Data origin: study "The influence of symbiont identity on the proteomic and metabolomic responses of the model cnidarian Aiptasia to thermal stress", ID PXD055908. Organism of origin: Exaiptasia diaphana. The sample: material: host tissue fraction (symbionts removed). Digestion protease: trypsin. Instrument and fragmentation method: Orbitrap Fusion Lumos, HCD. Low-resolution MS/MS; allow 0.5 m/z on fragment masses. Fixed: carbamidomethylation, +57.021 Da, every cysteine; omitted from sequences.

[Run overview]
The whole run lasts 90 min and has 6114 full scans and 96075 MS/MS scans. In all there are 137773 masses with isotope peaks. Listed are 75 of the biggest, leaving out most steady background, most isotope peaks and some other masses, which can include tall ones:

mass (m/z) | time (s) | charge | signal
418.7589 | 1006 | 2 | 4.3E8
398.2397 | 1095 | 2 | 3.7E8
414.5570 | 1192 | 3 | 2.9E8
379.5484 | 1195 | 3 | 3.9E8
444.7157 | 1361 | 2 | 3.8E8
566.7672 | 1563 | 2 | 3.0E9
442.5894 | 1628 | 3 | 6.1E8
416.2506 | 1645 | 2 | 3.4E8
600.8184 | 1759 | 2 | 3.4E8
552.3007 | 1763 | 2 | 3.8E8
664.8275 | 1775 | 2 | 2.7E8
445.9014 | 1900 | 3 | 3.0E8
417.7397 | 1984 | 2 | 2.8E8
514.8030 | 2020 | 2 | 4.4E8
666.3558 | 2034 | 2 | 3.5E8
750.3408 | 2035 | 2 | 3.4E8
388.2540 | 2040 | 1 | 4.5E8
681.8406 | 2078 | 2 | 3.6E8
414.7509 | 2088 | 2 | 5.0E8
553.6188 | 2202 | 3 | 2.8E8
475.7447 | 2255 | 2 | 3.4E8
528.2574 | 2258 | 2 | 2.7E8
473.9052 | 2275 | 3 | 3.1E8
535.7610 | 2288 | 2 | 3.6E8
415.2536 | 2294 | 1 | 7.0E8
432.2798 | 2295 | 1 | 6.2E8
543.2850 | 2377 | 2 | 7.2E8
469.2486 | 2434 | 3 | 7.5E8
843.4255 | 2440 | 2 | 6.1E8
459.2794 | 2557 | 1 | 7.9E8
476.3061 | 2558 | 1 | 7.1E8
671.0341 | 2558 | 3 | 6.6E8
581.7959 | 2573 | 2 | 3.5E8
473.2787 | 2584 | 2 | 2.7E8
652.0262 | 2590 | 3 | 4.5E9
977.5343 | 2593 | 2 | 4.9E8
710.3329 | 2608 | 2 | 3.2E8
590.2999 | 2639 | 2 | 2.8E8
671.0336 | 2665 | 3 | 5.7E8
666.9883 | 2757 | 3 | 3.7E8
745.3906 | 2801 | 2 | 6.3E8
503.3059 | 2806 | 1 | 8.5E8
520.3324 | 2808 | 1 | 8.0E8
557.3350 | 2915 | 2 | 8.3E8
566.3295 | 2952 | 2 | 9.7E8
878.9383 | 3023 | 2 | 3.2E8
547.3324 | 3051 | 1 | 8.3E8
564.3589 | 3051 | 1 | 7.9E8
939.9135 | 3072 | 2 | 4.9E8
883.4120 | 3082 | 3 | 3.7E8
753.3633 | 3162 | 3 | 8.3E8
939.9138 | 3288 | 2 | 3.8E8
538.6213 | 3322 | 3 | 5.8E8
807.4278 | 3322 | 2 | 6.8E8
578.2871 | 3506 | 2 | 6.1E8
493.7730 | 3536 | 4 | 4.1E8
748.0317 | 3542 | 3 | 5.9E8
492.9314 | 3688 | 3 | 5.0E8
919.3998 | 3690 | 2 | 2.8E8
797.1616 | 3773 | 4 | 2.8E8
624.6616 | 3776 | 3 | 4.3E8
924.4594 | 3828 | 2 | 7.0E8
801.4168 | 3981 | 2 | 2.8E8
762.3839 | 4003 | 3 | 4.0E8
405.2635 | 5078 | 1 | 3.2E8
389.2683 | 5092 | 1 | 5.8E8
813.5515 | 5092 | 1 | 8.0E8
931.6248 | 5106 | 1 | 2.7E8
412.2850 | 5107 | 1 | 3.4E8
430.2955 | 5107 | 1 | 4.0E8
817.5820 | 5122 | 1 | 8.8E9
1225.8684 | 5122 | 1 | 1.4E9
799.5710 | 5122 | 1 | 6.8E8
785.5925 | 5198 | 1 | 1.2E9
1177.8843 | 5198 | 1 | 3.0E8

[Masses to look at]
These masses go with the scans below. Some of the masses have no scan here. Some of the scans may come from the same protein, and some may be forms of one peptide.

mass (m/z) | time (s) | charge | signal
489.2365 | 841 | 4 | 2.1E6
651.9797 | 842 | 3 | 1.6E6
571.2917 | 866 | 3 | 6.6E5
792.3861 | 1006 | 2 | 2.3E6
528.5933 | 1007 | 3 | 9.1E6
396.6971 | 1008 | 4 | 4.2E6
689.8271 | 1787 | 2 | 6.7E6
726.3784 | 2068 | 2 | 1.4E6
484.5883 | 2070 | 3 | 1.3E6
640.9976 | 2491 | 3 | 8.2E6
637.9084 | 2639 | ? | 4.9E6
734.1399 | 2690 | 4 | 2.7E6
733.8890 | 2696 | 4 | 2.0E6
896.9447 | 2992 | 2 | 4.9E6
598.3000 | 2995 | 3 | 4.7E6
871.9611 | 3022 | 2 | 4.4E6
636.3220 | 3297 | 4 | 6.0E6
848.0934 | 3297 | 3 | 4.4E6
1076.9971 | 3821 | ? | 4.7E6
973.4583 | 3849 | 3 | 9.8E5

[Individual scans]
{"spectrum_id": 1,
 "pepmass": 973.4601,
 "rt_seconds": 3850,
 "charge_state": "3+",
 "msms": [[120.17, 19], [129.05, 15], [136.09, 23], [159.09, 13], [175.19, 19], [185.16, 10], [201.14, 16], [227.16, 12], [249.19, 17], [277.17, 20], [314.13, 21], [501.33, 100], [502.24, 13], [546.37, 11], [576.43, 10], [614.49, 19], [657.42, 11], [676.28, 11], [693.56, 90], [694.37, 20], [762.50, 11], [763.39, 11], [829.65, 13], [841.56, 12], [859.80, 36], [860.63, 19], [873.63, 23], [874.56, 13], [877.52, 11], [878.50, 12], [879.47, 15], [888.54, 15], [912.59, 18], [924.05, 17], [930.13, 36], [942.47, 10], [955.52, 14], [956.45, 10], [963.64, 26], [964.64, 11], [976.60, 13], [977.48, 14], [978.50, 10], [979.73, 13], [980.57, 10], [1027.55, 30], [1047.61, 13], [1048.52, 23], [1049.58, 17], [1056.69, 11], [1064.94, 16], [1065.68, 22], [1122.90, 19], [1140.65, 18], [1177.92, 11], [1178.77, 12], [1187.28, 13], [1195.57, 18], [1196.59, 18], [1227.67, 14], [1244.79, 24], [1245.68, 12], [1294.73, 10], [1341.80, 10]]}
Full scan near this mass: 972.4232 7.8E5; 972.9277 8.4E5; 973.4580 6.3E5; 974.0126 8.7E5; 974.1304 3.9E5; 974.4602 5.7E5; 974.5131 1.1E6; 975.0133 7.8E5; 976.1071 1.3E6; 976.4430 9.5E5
Matched peaks: y1 at 175.19, y12^2+ at 693.56, y13^3+ at 501.33, y17^2+ at 930.13, y18^2+ at 979.73, y20^2+ at 1064.94, y21^2+ at 1122.90, y22^2+ at 1187.28, y23^2+ at 1244.79, b5 at 546.37, b18^2+ at 924.05, b2-H2O at 201.14, b3-H2O at 314.13, y16^2+ or b17^2+ at 873.63
Assignment: MSLVDEDGNVISTGDPDTDRAIEEAIR - 90%
From: FERM domain-containing protein (A0A913WV74)

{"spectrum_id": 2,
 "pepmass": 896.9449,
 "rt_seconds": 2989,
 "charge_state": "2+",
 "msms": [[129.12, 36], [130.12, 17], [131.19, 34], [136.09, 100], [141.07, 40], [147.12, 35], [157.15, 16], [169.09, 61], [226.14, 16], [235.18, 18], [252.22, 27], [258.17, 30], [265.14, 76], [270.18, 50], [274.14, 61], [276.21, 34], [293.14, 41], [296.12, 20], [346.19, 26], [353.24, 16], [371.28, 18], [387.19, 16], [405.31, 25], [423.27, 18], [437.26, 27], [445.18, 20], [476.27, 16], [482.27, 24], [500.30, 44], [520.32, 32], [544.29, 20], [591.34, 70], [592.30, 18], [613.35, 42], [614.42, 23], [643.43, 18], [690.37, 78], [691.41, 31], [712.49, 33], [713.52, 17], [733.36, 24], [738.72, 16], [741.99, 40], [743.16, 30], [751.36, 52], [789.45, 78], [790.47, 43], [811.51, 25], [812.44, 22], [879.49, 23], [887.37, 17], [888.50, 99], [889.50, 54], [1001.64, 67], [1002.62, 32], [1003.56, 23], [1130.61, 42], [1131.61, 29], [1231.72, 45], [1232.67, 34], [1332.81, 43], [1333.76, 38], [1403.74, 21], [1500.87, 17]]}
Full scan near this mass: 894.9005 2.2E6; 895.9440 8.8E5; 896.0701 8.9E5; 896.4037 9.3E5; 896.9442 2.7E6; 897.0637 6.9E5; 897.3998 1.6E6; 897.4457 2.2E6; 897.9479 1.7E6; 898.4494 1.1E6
Matched peaks: y1 at 147.12, y2 at 276.21, y3 at 405.31, y4 at 520.32, y5 at 591.34, y6 at 690.37, y7 at 789.45, y8 at 888.50, y9 at 1001.64, y10 at 1130.61, y11 at 1231.72, y12 at 1332.81, y13 at 1403.74, y14 at 1500.87, b2 at 293.14, y1-H2O at 129.12, y2-H2O at 258.17, y3-H2O at 387.19, b5-H2O at 544.29, b8-H2O at 887.37, a2 at 265.14, y5 isotope at 592.30, y6 isotope at 691.41, y7 isotope at 790.47, y8 isotope at 889.50, y9 isotope at 1002.62, y10 isotope at 1131.61, y11 isotope at 1232.67, y12 isotope at 1333.76
Assignment: YEPATTEIVVVADEEK - 99%
From: FERM domain-containing protein (A0A913WV74)

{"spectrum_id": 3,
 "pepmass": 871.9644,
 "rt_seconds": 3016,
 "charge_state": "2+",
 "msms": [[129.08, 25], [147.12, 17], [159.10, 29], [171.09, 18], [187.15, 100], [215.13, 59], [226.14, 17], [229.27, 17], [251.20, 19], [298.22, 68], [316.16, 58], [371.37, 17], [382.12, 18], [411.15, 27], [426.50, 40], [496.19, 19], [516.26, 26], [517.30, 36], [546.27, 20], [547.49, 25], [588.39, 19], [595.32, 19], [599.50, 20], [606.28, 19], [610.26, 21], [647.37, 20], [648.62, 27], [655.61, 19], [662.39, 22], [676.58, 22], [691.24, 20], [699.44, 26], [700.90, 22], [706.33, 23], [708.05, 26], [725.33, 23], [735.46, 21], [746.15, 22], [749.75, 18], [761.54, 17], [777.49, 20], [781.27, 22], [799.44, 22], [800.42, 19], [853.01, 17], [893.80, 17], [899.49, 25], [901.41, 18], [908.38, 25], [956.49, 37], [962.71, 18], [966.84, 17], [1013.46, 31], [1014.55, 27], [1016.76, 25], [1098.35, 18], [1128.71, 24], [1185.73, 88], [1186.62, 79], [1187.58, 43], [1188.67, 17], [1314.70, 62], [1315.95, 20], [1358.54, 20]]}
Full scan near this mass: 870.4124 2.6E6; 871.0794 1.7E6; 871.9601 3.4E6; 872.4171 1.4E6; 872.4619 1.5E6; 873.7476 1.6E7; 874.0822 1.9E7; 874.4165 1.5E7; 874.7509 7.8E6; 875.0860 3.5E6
Matched peaks: y1 at 147.12, y4 at 517.30, y5 at 588.39, y8 at 899.49, y9 at 956.49, y10 at 1013.46, y11 at 1128.71, y12 at 1185.73, y13 at 1314.70, b2 at 215.13, b3 at 316.16, y1-H2O at 129.08, b3-H2O at 298.22, b4-H2O at 411.15, a2 at 187.15, y12 isotope at 1186.62
Assignment: TITIEGDGGPLTAQELK - 99%
From: FERM domain-containing protein (A0A913WV74)

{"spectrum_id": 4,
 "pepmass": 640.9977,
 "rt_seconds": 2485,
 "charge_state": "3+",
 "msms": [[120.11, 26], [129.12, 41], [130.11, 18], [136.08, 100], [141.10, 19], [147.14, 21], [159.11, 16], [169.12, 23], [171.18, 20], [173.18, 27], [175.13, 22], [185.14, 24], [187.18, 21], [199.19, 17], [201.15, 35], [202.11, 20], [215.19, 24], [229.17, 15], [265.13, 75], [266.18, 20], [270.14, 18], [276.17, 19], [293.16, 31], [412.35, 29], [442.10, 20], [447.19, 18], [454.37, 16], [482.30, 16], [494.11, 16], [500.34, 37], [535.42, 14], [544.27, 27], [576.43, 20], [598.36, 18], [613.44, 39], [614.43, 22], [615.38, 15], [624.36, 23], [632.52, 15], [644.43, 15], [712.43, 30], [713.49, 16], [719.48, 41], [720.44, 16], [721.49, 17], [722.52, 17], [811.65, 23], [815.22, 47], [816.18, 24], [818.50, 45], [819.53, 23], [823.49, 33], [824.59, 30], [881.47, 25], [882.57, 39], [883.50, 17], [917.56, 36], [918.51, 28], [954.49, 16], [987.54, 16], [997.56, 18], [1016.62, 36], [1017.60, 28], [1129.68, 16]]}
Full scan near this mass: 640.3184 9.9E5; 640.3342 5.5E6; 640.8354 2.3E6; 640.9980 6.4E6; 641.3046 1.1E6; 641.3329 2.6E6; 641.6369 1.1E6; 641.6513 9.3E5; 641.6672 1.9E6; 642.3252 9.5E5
Relative to scan 2, the neutral mass is about 128.10 Da heavier. Shared peaks include scan 2's b2 and y1. Shifted by that mass: that scan's y5 to 719.48 (y6 here), y6 to 818.50 (y7 here), y7 to 917.56 (y8 here), y8 to 1016.62 (y9 here), y9 to 1129.68 (y10 here).
Matched peaks: y1 at 147.14, y6 at 719.48, y7 at 818.50, y8 at 917.56, y9 at 1016.62, y10 at 1129.68, y15^2+ at 815.22, b2 at 293.16, y1-H2O at 129.12, b5-H2O at 544.27, a2 at 265.13, immonium Y at 136.08, y6 isotope at 720.44, y7 isotope at 819.53, y9 isotope at 1017.60
Assignment: YEPATTEIVVVADEEKK - 90%
From: FERM domain-containing protein (A0A913WV74)

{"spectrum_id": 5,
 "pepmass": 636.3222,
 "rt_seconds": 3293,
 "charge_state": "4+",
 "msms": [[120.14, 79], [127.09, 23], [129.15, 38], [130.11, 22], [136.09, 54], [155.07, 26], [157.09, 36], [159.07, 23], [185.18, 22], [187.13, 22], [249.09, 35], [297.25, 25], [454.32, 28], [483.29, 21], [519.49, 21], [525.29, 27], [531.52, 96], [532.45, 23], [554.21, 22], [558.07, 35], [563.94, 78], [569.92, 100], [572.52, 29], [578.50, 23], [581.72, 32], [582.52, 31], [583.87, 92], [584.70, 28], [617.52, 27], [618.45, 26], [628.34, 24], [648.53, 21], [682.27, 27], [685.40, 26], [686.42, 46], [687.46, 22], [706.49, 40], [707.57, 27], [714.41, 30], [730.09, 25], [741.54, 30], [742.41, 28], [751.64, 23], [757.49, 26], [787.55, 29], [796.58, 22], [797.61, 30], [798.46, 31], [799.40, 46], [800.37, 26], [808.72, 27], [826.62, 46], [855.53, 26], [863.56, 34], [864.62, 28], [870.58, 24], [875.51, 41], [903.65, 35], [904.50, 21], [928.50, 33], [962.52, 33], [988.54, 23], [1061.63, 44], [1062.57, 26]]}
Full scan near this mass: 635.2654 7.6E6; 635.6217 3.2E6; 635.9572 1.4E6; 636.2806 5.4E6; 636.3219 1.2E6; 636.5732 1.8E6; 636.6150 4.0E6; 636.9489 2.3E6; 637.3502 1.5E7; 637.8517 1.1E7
Matched peaks: y8 at 863.56, y10 at 1061.63, y10^2+ at 531.52, y12^2+ at 617.52, b3^2+ at 187.13, b6 at 686.42, b7 at 799.40, b8 at 928.50, b13^2+ at 741.54, y1-H2O at 157.09, y11^2+ or b10^2+ at 581.72, immonium F at 120.14, b6 isotope at 687.46, b7 isotope at 800.37, y10 isotope at 1062.57
Assignment: KDEAELLEFSFATPTSSGDTIKR - 90%
From: FERM domain-containing protein (A0A913WV74)

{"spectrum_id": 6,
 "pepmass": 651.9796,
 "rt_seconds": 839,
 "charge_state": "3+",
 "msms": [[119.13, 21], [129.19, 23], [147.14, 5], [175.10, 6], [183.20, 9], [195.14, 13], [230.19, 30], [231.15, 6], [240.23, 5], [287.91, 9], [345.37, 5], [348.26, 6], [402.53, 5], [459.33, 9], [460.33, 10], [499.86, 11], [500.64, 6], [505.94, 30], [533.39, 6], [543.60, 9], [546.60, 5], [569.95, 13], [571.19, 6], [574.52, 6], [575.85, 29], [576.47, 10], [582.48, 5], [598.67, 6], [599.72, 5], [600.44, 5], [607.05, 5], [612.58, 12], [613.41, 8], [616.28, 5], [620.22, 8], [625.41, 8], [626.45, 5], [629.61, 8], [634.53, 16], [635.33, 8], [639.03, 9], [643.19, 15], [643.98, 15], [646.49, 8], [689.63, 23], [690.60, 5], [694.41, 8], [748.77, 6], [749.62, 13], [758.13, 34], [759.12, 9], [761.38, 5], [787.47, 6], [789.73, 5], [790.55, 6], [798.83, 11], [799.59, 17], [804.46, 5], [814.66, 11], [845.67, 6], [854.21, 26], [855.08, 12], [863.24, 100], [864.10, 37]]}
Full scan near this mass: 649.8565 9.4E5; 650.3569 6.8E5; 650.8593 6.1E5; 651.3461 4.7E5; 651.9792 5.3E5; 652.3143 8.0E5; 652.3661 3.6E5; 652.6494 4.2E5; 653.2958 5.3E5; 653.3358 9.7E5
Matched peaks: y1 at 147.14, y3 at 459.33, y4 at 574.52, y4^2+ at 287.91, y6 at 804.46, y9^2+ at 582.48, y10^2+ at 639.03, y12^2+ at 758.13, y12^3+ at 505.94, y13^2+ at 814.66, y13^3+ at 543.60, y14^2+ at 863.24, b2 at 230.19, y1-H2O at 129.19, y7^2+ or y11^3+ at 460.33, b10^2+ or y14^3+ at 575.85, y11^2+ or y5 at 689.63
Assignment: TQPIHTIEDDDDDRRK - 99%
From: FERM domain-containing protein (A0A913WV74)

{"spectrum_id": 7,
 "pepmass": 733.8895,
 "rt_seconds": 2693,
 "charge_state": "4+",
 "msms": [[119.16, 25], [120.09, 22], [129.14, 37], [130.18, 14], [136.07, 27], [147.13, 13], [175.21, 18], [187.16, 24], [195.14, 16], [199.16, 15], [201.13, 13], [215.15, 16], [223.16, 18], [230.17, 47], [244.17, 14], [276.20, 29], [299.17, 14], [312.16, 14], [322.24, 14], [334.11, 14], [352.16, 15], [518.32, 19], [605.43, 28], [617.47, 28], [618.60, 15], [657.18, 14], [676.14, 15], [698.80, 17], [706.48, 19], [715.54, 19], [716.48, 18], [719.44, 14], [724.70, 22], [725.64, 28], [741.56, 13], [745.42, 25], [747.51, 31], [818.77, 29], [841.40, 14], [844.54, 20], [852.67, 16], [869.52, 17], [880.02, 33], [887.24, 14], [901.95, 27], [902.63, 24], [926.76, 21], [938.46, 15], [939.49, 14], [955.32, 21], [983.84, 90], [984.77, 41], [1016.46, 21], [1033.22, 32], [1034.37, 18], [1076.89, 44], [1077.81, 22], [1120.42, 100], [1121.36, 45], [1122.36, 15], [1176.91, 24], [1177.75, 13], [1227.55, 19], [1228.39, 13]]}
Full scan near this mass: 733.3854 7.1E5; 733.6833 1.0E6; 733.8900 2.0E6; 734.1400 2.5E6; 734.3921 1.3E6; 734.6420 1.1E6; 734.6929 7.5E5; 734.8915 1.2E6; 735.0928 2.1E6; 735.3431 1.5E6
Matched peaks: y1 at 175.21, y2 at 276.20, y4 at 518.32, y5 at 617.47, y6 at 745.42, y7 at 844.54, y16^2+ at 926.76, y17^2+ at 955.32, y18^2+ at 983.84, y19^2+ at 1033.22, y20^2+ at 1076.89, y21^2+ at 1120.42, y21^3+ at 747.51, y22^2+ at 1176.91, y23^2+ at 1227.55, y23^3+ at 818.77, b2 at 230.17, b3-H2O at 299.17, immonium Y at 136.07, y5 isotope at 618.60
Assignment: TQSYTISSVGGPVRKPVSEDVQVIETR - 99%
From: FERM domain-containing protein (A0A913WV74)

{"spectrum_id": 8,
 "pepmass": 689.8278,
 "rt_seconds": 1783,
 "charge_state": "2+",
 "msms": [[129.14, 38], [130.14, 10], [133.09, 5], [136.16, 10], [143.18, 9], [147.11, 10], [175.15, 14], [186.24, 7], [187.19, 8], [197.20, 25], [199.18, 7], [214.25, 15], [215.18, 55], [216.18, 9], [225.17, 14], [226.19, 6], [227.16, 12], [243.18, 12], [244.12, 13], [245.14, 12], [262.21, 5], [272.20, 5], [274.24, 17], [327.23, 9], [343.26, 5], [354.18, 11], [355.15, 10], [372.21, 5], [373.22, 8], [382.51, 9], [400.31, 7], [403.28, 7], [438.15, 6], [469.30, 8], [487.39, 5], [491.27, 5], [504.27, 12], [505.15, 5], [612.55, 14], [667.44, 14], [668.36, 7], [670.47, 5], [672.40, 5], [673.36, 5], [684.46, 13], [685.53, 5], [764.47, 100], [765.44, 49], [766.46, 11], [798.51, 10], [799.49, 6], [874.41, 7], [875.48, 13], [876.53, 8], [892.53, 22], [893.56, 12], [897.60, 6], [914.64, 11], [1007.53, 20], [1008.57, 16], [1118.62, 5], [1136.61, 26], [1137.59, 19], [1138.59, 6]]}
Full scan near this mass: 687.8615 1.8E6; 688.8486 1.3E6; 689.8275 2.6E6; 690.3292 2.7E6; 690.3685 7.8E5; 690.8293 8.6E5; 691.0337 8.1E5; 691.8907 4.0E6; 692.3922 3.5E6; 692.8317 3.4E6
Matched peaks: y1 at 175.15, y2 at 274.24, y3 at 403.28, y5 at 667.44, y6 at 764.47, y7 at 892.53, y8 at 1007.53, y9 at 1136.61, b2 at 243.18, b3 at 372.21, b7 at 875.48, y7-H2O at 874.41, y9-H2O at 1118.62, b2-H2O at 225.17, b3-H2O at 354.18, b4-H2O at 469.30, a2 at 215.18, y4 or y8^2+ at 504.27, immonium Y at 136.16, y5 isotope at 668.36, y6 isotope at 765.44, b7 isotope at 876.53, y7 isotope at 893.56, y9 isotope at 1137.59
Assignment: EIEDQPYTEVR - 99%
From: FERM domain-containing protein (A0A913WV74)

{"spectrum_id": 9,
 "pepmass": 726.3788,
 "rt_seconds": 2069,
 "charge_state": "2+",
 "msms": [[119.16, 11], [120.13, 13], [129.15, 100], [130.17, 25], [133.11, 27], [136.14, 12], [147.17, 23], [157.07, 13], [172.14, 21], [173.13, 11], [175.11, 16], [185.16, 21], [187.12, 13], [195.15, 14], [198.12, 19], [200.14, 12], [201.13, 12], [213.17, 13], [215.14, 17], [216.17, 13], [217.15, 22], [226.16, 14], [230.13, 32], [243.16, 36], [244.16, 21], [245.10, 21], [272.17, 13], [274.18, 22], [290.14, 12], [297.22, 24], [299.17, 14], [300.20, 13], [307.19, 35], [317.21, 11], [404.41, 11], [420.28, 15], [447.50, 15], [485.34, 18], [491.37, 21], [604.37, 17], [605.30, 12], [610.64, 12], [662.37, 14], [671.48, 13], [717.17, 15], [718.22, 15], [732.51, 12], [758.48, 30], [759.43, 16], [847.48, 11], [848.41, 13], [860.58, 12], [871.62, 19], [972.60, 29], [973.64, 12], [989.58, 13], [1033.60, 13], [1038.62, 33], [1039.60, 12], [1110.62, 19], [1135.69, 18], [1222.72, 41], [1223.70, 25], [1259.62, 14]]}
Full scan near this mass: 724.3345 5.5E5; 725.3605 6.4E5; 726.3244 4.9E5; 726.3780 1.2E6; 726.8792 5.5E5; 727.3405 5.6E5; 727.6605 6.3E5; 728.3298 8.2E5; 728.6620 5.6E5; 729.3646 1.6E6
Matched peaks: y1 at 175.11, y2 at 274.18, y5 at 485.34, y7 at 671.48, y8 at 758.48, y9 at 871.62, y10 at 972.60, y11 at 1135.69, y12 at 1222.72, b2 at 230.13, b3 at 317.21, y1-H2O at 157.07, b2-NH3 at 213.17, b3-H2O at 299.17, b13-H2O at 1259.62, immonium Y at 136.14, y8 isotope at 759.43, y10 isotope at 973.64, y12 isotope at 1223.70
Assignment: TQSYTISSVGGPVR - 99%
From: FERM domain-containing protein (A0A913WV74)

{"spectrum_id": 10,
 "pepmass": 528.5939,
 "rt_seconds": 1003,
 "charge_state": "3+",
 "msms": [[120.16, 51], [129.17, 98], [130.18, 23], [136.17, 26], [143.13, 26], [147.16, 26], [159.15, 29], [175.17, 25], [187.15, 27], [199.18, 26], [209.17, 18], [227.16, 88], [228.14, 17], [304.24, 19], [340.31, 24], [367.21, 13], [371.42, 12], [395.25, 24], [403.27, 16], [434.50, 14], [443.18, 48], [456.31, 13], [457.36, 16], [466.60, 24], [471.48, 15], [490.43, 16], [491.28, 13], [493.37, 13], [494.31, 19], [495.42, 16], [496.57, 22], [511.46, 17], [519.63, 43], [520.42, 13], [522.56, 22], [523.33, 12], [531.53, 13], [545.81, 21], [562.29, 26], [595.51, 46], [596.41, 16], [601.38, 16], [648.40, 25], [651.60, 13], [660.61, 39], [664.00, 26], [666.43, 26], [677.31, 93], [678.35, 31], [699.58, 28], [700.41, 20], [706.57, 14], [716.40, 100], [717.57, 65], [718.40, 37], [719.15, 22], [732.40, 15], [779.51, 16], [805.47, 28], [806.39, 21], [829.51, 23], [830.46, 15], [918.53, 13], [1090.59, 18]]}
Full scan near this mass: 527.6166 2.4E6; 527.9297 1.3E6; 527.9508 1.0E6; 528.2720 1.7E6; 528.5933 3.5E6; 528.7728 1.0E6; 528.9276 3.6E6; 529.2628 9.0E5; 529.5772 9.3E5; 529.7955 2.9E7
Matched peaks: y1 at 175.17, y2 at 304.24, y4 at 562.29, y5 at 677.31, y6 at 805.47, y6^2+ at 403.27, y7 at 918.53, y9 at 1090.59, y9^2+ at 545.81, y10^2+ at 595.51, y11^2+ at 664.00, y11^3+ at 443.18, y12^2+ at 699.58, b2 at 187.15, b4 at 395.25, b5 at 494.31, b7 at 666.43, b8 at 779.51, b7-H2O at 648.40, a2 at 159.15, a4 at 367.21, y5 isotope at 678.35
Assignment: DAAHVTALKDEEER - 99%
From: FERM domain-containing protein (A0A913WV74)

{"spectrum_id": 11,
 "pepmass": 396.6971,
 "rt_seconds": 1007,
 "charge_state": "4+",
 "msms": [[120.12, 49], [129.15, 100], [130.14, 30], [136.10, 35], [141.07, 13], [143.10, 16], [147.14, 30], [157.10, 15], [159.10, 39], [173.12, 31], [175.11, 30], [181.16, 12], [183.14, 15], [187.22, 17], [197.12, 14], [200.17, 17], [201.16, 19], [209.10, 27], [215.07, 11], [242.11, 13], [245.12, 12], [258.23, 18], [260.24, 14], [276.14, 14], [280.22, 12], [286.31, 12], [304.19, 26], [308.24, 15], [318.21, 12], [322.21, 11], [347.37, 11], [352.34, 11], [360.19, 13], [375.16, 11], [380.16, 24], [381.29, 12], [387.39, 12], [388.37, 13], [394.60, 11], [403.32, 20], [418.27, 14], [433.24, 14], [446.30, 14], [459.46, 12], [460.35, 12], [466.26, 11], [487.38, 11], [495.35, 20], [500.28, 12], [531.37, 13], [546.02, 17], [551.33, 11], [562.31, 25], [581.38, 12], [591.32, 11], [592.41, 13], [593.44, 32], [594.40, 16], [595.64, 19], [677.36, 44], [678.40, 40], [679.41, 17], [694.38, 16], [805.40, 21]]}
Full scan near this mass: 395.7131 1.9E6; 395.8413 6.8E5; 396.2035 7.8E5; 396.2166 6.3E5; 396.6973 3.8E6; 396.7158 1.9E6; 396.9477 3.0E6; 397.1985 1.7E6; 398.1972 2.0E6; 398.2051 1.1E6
Same neutral mass as scan 10, at another charge and at about the same time. Shared peaks include that scan's b2, y1, y2, y4, y5, y6, y9^2+ and y10^2+.
Matched peaks: y1 at 175.11, y2 at 304.19, y3 at 433.24, y4 at 562.31, y5 at 677.36, y6 at 805.40, y8^2+ at 495.35, y9^2+ at 546.02, y10^2+ at 595.64, b2 at 187.22, b3 at 258.23, a2 at 159.10
Assignment: DAAHVTALKDEEER - 99%
From: FERM domain-containing protein (A0A913WV74)

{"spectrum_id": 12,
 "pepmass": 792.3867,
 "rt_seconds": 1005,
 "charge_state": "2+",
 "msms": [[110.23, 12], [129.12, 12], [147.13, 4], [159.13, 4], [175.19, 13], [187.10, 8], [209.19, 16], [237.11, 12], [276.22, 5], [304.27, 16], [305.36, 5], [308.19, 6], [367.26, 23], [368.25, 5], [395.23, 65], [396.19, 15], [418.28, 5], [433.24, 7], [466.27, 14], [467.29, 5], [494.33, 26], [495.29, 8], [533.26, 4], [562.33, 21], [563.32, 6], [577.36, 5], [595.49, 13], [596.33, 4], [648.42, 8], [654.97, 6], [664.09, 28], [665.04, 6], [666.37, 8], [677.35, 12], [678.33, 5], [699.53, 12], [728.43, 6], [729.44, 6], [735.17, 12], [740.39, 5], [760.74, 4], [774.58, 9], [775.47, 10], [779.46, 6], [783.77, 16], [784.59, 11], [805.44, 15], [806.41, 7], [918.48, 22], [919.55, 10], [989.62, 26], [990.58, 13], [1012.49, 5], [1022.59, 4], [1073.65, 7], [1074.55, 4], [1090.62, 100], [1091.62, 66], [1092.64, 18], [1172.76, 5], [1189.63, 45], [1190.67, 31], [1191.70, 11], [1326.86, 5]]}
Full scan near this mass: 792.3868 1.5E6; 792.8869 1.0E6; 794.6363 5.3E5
The same neutral mass as scan 11, at another charge and at about the same time. Shared peaks include scan 11's b2, y1, y2, y3, y4, y5 and y6.
Matched peaks: y1 at 175.19, y2 at 304.27, y3 at 433.24, y4 at 562.33, y5 at 677.35, y6 at 805.44, y7 at 918.48, y8 at 989.62, y9 at 1090.62, y10 at 1189.63, y11 at 1326.86, y11^2+ at 664.09, y12^2+ at 699.53, y13^2+ at 735.17, b2 at 187.10, b4 at 395.23, b5 at 494.33, b7 at 666.37, b8 at 779.46, b10 at 1022.59, y9-NH3 at 1073.65, y10-NH3 at 1172.76, y11-H2O^2+ at 654.97, b6-H2O at 577.36, b7-H2O at 648.42, a2 at 159.13, a4 at 367.26, a5 at 466.27, b6 or y10^2+ at 595.49, precursor-H2O^2+ at 783.77, immonium H at 110.23, b4 isotope at 396.19, y4 isotope at 563.32, y5 isotope at 678.33, y6 isotope at 806.41, y7 isotope at 919.55, y8 isotope at 990.58, y9-NH3 isotope at 1074.55, y9 isotope at 1091.62, y10 isotope at 1190.67
Assignment: DAAHVTALKDEEER - 99%
From: FERM domain-containing protein (A0A913WV74)

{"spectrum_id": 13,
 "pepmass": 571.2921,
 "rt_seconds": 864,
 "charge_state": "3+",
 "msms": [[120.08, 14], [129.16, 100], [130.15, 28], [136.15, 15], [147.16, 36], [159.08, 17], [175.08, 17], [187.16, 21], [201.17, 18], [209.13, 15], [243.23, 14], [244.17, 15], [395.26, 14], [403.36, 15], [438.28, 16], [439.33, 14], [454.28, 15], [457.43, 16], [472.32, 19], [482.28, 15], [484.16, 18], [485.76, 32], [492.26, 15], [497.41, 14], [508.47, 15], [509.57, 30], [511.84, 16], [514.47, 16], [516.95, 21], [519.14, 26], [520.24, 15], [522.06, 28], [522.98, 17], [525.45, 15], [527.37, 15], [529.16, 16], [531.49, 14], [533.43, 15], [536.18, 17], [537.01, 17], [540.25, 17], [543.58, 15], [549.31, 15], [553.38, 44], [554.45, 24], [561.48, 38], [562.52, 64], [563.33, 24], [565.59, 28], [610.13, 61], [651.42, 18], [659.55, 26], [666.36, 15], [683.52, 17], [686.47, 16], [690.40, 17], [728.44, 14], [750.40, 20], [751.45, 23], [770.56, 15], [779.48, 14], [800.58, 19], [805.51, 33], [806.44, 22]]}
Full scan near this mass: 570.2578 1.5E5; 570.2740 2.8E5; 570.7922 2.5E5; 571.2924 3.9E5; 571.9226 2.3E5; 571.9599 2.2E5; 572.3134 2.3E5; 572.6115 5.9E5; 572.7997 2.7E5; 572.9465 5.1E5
Relative to scan 10, the neutral mass is about 128.09 Da heavier. Shared peaks include that scan's b2, b4, b7 and b8. Shifted by that mass, divided by the ion's charge: scan 10's y4 to 690.40 (y5 here), y5 to 805.51 (y6 here), y9^2+ to 610.13 (y10^2+ here), y10^2+ to 659.55 (y11^2+ here), y11^3+ to 485.76 (y12^3+ here).
Matched peaks: y1 at 147.16, y4 at 561.48, y5 at 690.40, y6 at 805.51, y10^2+ at 610.13, y11^2+ at 659.55, y12^3+ at 485.76, b2 at 187.16, b4 at 395.26, b7 at 666.36, b8 at 779.48, b9^2+ at 454.28, b10^2+ at 511.84, y1-H2O at 129.16, a2 at 159.08, precursor-H2O^3+ at 565.59, y6 isotope at 806.44
Assignment: DAAHVTALKDEEERK - 99%
From: FERM domain-containing protein (A0A913WV74)

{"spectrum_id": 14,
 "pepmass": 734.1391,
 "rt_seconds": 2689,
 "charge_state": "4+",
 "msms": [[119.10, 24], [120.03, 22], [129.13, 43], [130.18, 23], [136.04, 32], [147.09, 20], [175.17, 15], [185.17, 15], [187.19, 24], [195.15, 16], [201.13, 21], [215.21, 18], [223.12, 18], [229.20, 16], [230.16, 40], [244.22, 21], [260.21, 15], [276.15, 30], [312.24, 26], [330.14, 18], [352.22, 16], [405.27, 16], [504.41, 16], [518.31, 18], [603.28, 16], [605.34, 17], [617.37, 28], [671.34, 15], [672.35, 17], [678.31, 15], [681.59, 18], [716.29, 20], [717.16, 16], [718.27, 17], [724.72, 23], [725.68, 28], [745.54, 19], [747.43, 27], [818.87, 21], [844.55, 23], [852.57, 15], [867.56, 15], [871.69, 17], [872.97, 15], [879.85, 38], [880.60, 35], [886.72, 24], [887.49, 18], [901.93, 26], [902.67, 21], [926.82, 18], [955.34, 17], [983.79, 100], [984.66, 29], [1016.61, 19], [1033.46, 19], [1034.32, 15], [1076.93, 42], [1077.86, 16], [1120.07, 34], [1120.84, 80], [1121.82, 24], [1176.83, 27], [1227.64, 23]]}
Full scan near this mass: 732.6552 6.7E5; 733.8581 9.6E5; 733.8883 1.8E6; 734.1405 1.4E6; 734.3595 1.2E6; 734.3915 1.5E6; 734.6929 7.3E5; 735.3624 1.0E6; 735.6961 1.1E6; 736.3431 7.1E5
Matched peaks: y1 at 175.17, y2 at 276.15, y3 at 405.27, y4 at 518.31, y5 at 617.37, y6 at 745.54, y7 at 844.55, y16^2+ at 926.82, y17^2+ at 955.34, y18^2+ at 983.79, y19^2+ at 1033.46, y20^2+ at 1076.93, y20^3+ at 718.27, y21^2+ at 1120.07, y21^3+ at 747.43, y22^2+ at 1176.83, y23^2+ at 1227.64, y24^3+ at 872.97, b2 at 230.16, b17^2+ at 879.85, b25^3+ at 886.72, immonium Y at 136.04
Assignment: TQSYTISSVGGPVRKPVSEDVQVIETR with an M+1 precursor - 99%
From: FERM domain-containing protein (A0A913WV74)

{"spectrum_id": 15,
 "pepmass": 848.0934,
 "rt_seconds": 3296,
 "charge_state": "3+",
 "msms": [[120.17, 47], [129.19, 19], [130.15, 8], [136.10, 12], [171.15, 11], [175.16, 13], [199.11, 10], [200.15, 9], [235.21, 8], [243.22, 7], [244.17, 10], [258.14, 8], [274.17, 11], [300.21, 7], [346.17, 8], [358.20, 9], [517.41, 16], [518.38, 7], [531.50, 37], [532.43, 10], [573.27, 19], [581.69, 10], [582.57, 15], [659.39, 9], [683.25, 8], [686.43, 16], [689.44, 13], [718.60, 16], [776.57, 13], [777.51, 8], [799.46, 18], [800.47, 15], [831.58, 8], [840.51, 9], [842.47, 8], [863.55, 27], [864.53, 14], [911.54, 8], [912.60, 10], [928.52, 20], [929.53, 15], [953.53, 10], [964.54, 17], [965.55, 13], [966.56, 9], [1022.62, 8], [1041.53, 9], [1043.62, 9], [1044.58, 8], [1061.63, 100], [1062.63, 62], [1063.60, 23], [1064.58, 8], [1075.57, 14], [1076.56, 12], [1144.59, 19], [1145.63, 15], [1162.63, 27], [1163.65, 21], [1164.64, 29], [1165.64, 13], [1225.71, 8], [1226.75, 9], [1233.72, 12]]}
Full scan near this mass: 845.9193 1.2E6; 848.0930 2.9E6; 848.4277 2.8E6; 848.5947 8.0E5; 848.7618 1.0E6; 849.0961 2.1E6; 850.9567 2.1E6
The same neutral mass as scan 5, at another charge and at about the same time. Shared peaks include that scan's b6, b7, b8, y8, y10 and y10^2+.
Matched peaks: y1 at 175.16, y4 at 517.41, y6 at 689.44, y7 at 776.57, y8 at 863.55, y9 at 964.54, y10 at 1061.63, y10^2+ at 531.50, y12 at 1233.72, b2 at 244.17, b5 at 573.27, b6 at 686.43, b7 at 799.46, b8 at 928.52, b9 at 1075.57, b15^2+ at 840.51, y10-H2O at 1043.62, b10-H2O at 1144.59, b15-H2O^2+ at 831.58, b10 or y11 at 1162.63, precursor-H2O^3+ at 842.47, immonium F at 120.17, y7 isotope at 777.51, y8 isotope at 864.53, b8 isotope at 929.53, y9 isotope at 965.55, y10 isotope at 1062.63, b9 isotope at 1076.56, b10-H2O isotope at 1145.63
Assignment: KDEAELLEFSFATPTSSGDTIKR - 99%
From: FERM domain-containing protein (A0A913WV74)

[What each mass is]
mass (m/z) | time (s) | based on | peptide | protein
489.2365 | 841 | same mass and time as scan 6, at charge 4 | TQPIHTIEDDDDDRRK | FERM domain-containing protein (A0A913WV74)
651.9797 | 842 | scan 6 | TQPIHTIEDDDDDRRK | FERM domain-containing protein (A0A913WV74)
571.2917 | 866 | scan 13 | DAAHVTALKDEEERK | FERM domain-containing protein (A0A913WV74)
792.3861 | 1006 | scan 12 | DAAHVTALKDEEER | FERM domain-containing protein (A0A913WV74)
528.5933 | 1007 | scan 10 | DAAHVTALKDEEER | FERM domain-containing protein (A0A913WV74)
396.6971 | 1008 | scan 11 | DAAHVTALKDEEER | FERM domain-containing protein (A0A913WV74)
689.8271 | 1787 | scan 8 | EIEDQPYTEVR | FERM domain-containing protein (A0A913WV74)
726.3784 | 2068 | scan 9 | TQSYTISSVGGPVR | FERM domain-containing protein (A0A913WV74)
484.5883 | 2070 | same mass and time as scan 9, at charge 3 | TQSYTISSVGGPVR | FERM domain-containing protein (A0A913WV74)
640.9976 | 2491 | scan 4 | YEPATTEIVVVADEEKK | FERM domain-containing protein (A0A913WV74)
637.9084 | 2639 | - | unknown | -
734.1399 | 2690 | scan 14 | TQSYTISSVGGPVRKPVSEDVQVIETR with an M+1 precursor | FERM domain-containing protein (A0A913WV74)
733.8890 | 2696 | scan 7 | TQSYTISSVGGPVRKPVSEDVQVIETR | FERM domain-containing protein (A0A913WV74)
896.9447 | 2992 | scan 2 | YEPATTEIVVVADEEK | FERM domain-containing protein (A0A913WV74)
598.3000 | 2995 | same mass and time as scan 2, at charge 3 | YEPATTEIVVVADEEK | FERM domain-containing protein (A0A913WV74)
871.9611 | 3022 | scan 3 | TITIEGDGGPLTAQELK | FERM domain-containing protein (A0A913WV74)
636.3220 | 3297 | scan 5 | KDEAELLEFSFATPTSSGDTIKR | FERM domain-containing protein (A0A913WV74)
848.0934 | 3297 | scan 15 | KDEAELLEFSFATPTSSGDTIKR | FERM domain-containing protein (A0A913WV74)
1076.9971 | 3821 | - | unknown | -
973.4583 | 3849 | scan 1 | MSLVDEDGNVISTGDPDTDRAIEEAIR | FERM domain-containing protein (A0A913WV74)

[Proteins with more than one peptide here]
- Scans 1, 2, 3, 4, 5, 6, 7, 8, 9, 10, 11, 12, 13, 14 and 15: 11 peptides of FERM domain-containing protein (A0A913WV74). These scans cover residues 362-378, 474-488, 567-589, 644-659, 721-731, 756-782, 864-880 and 916-942 of its 966 residues.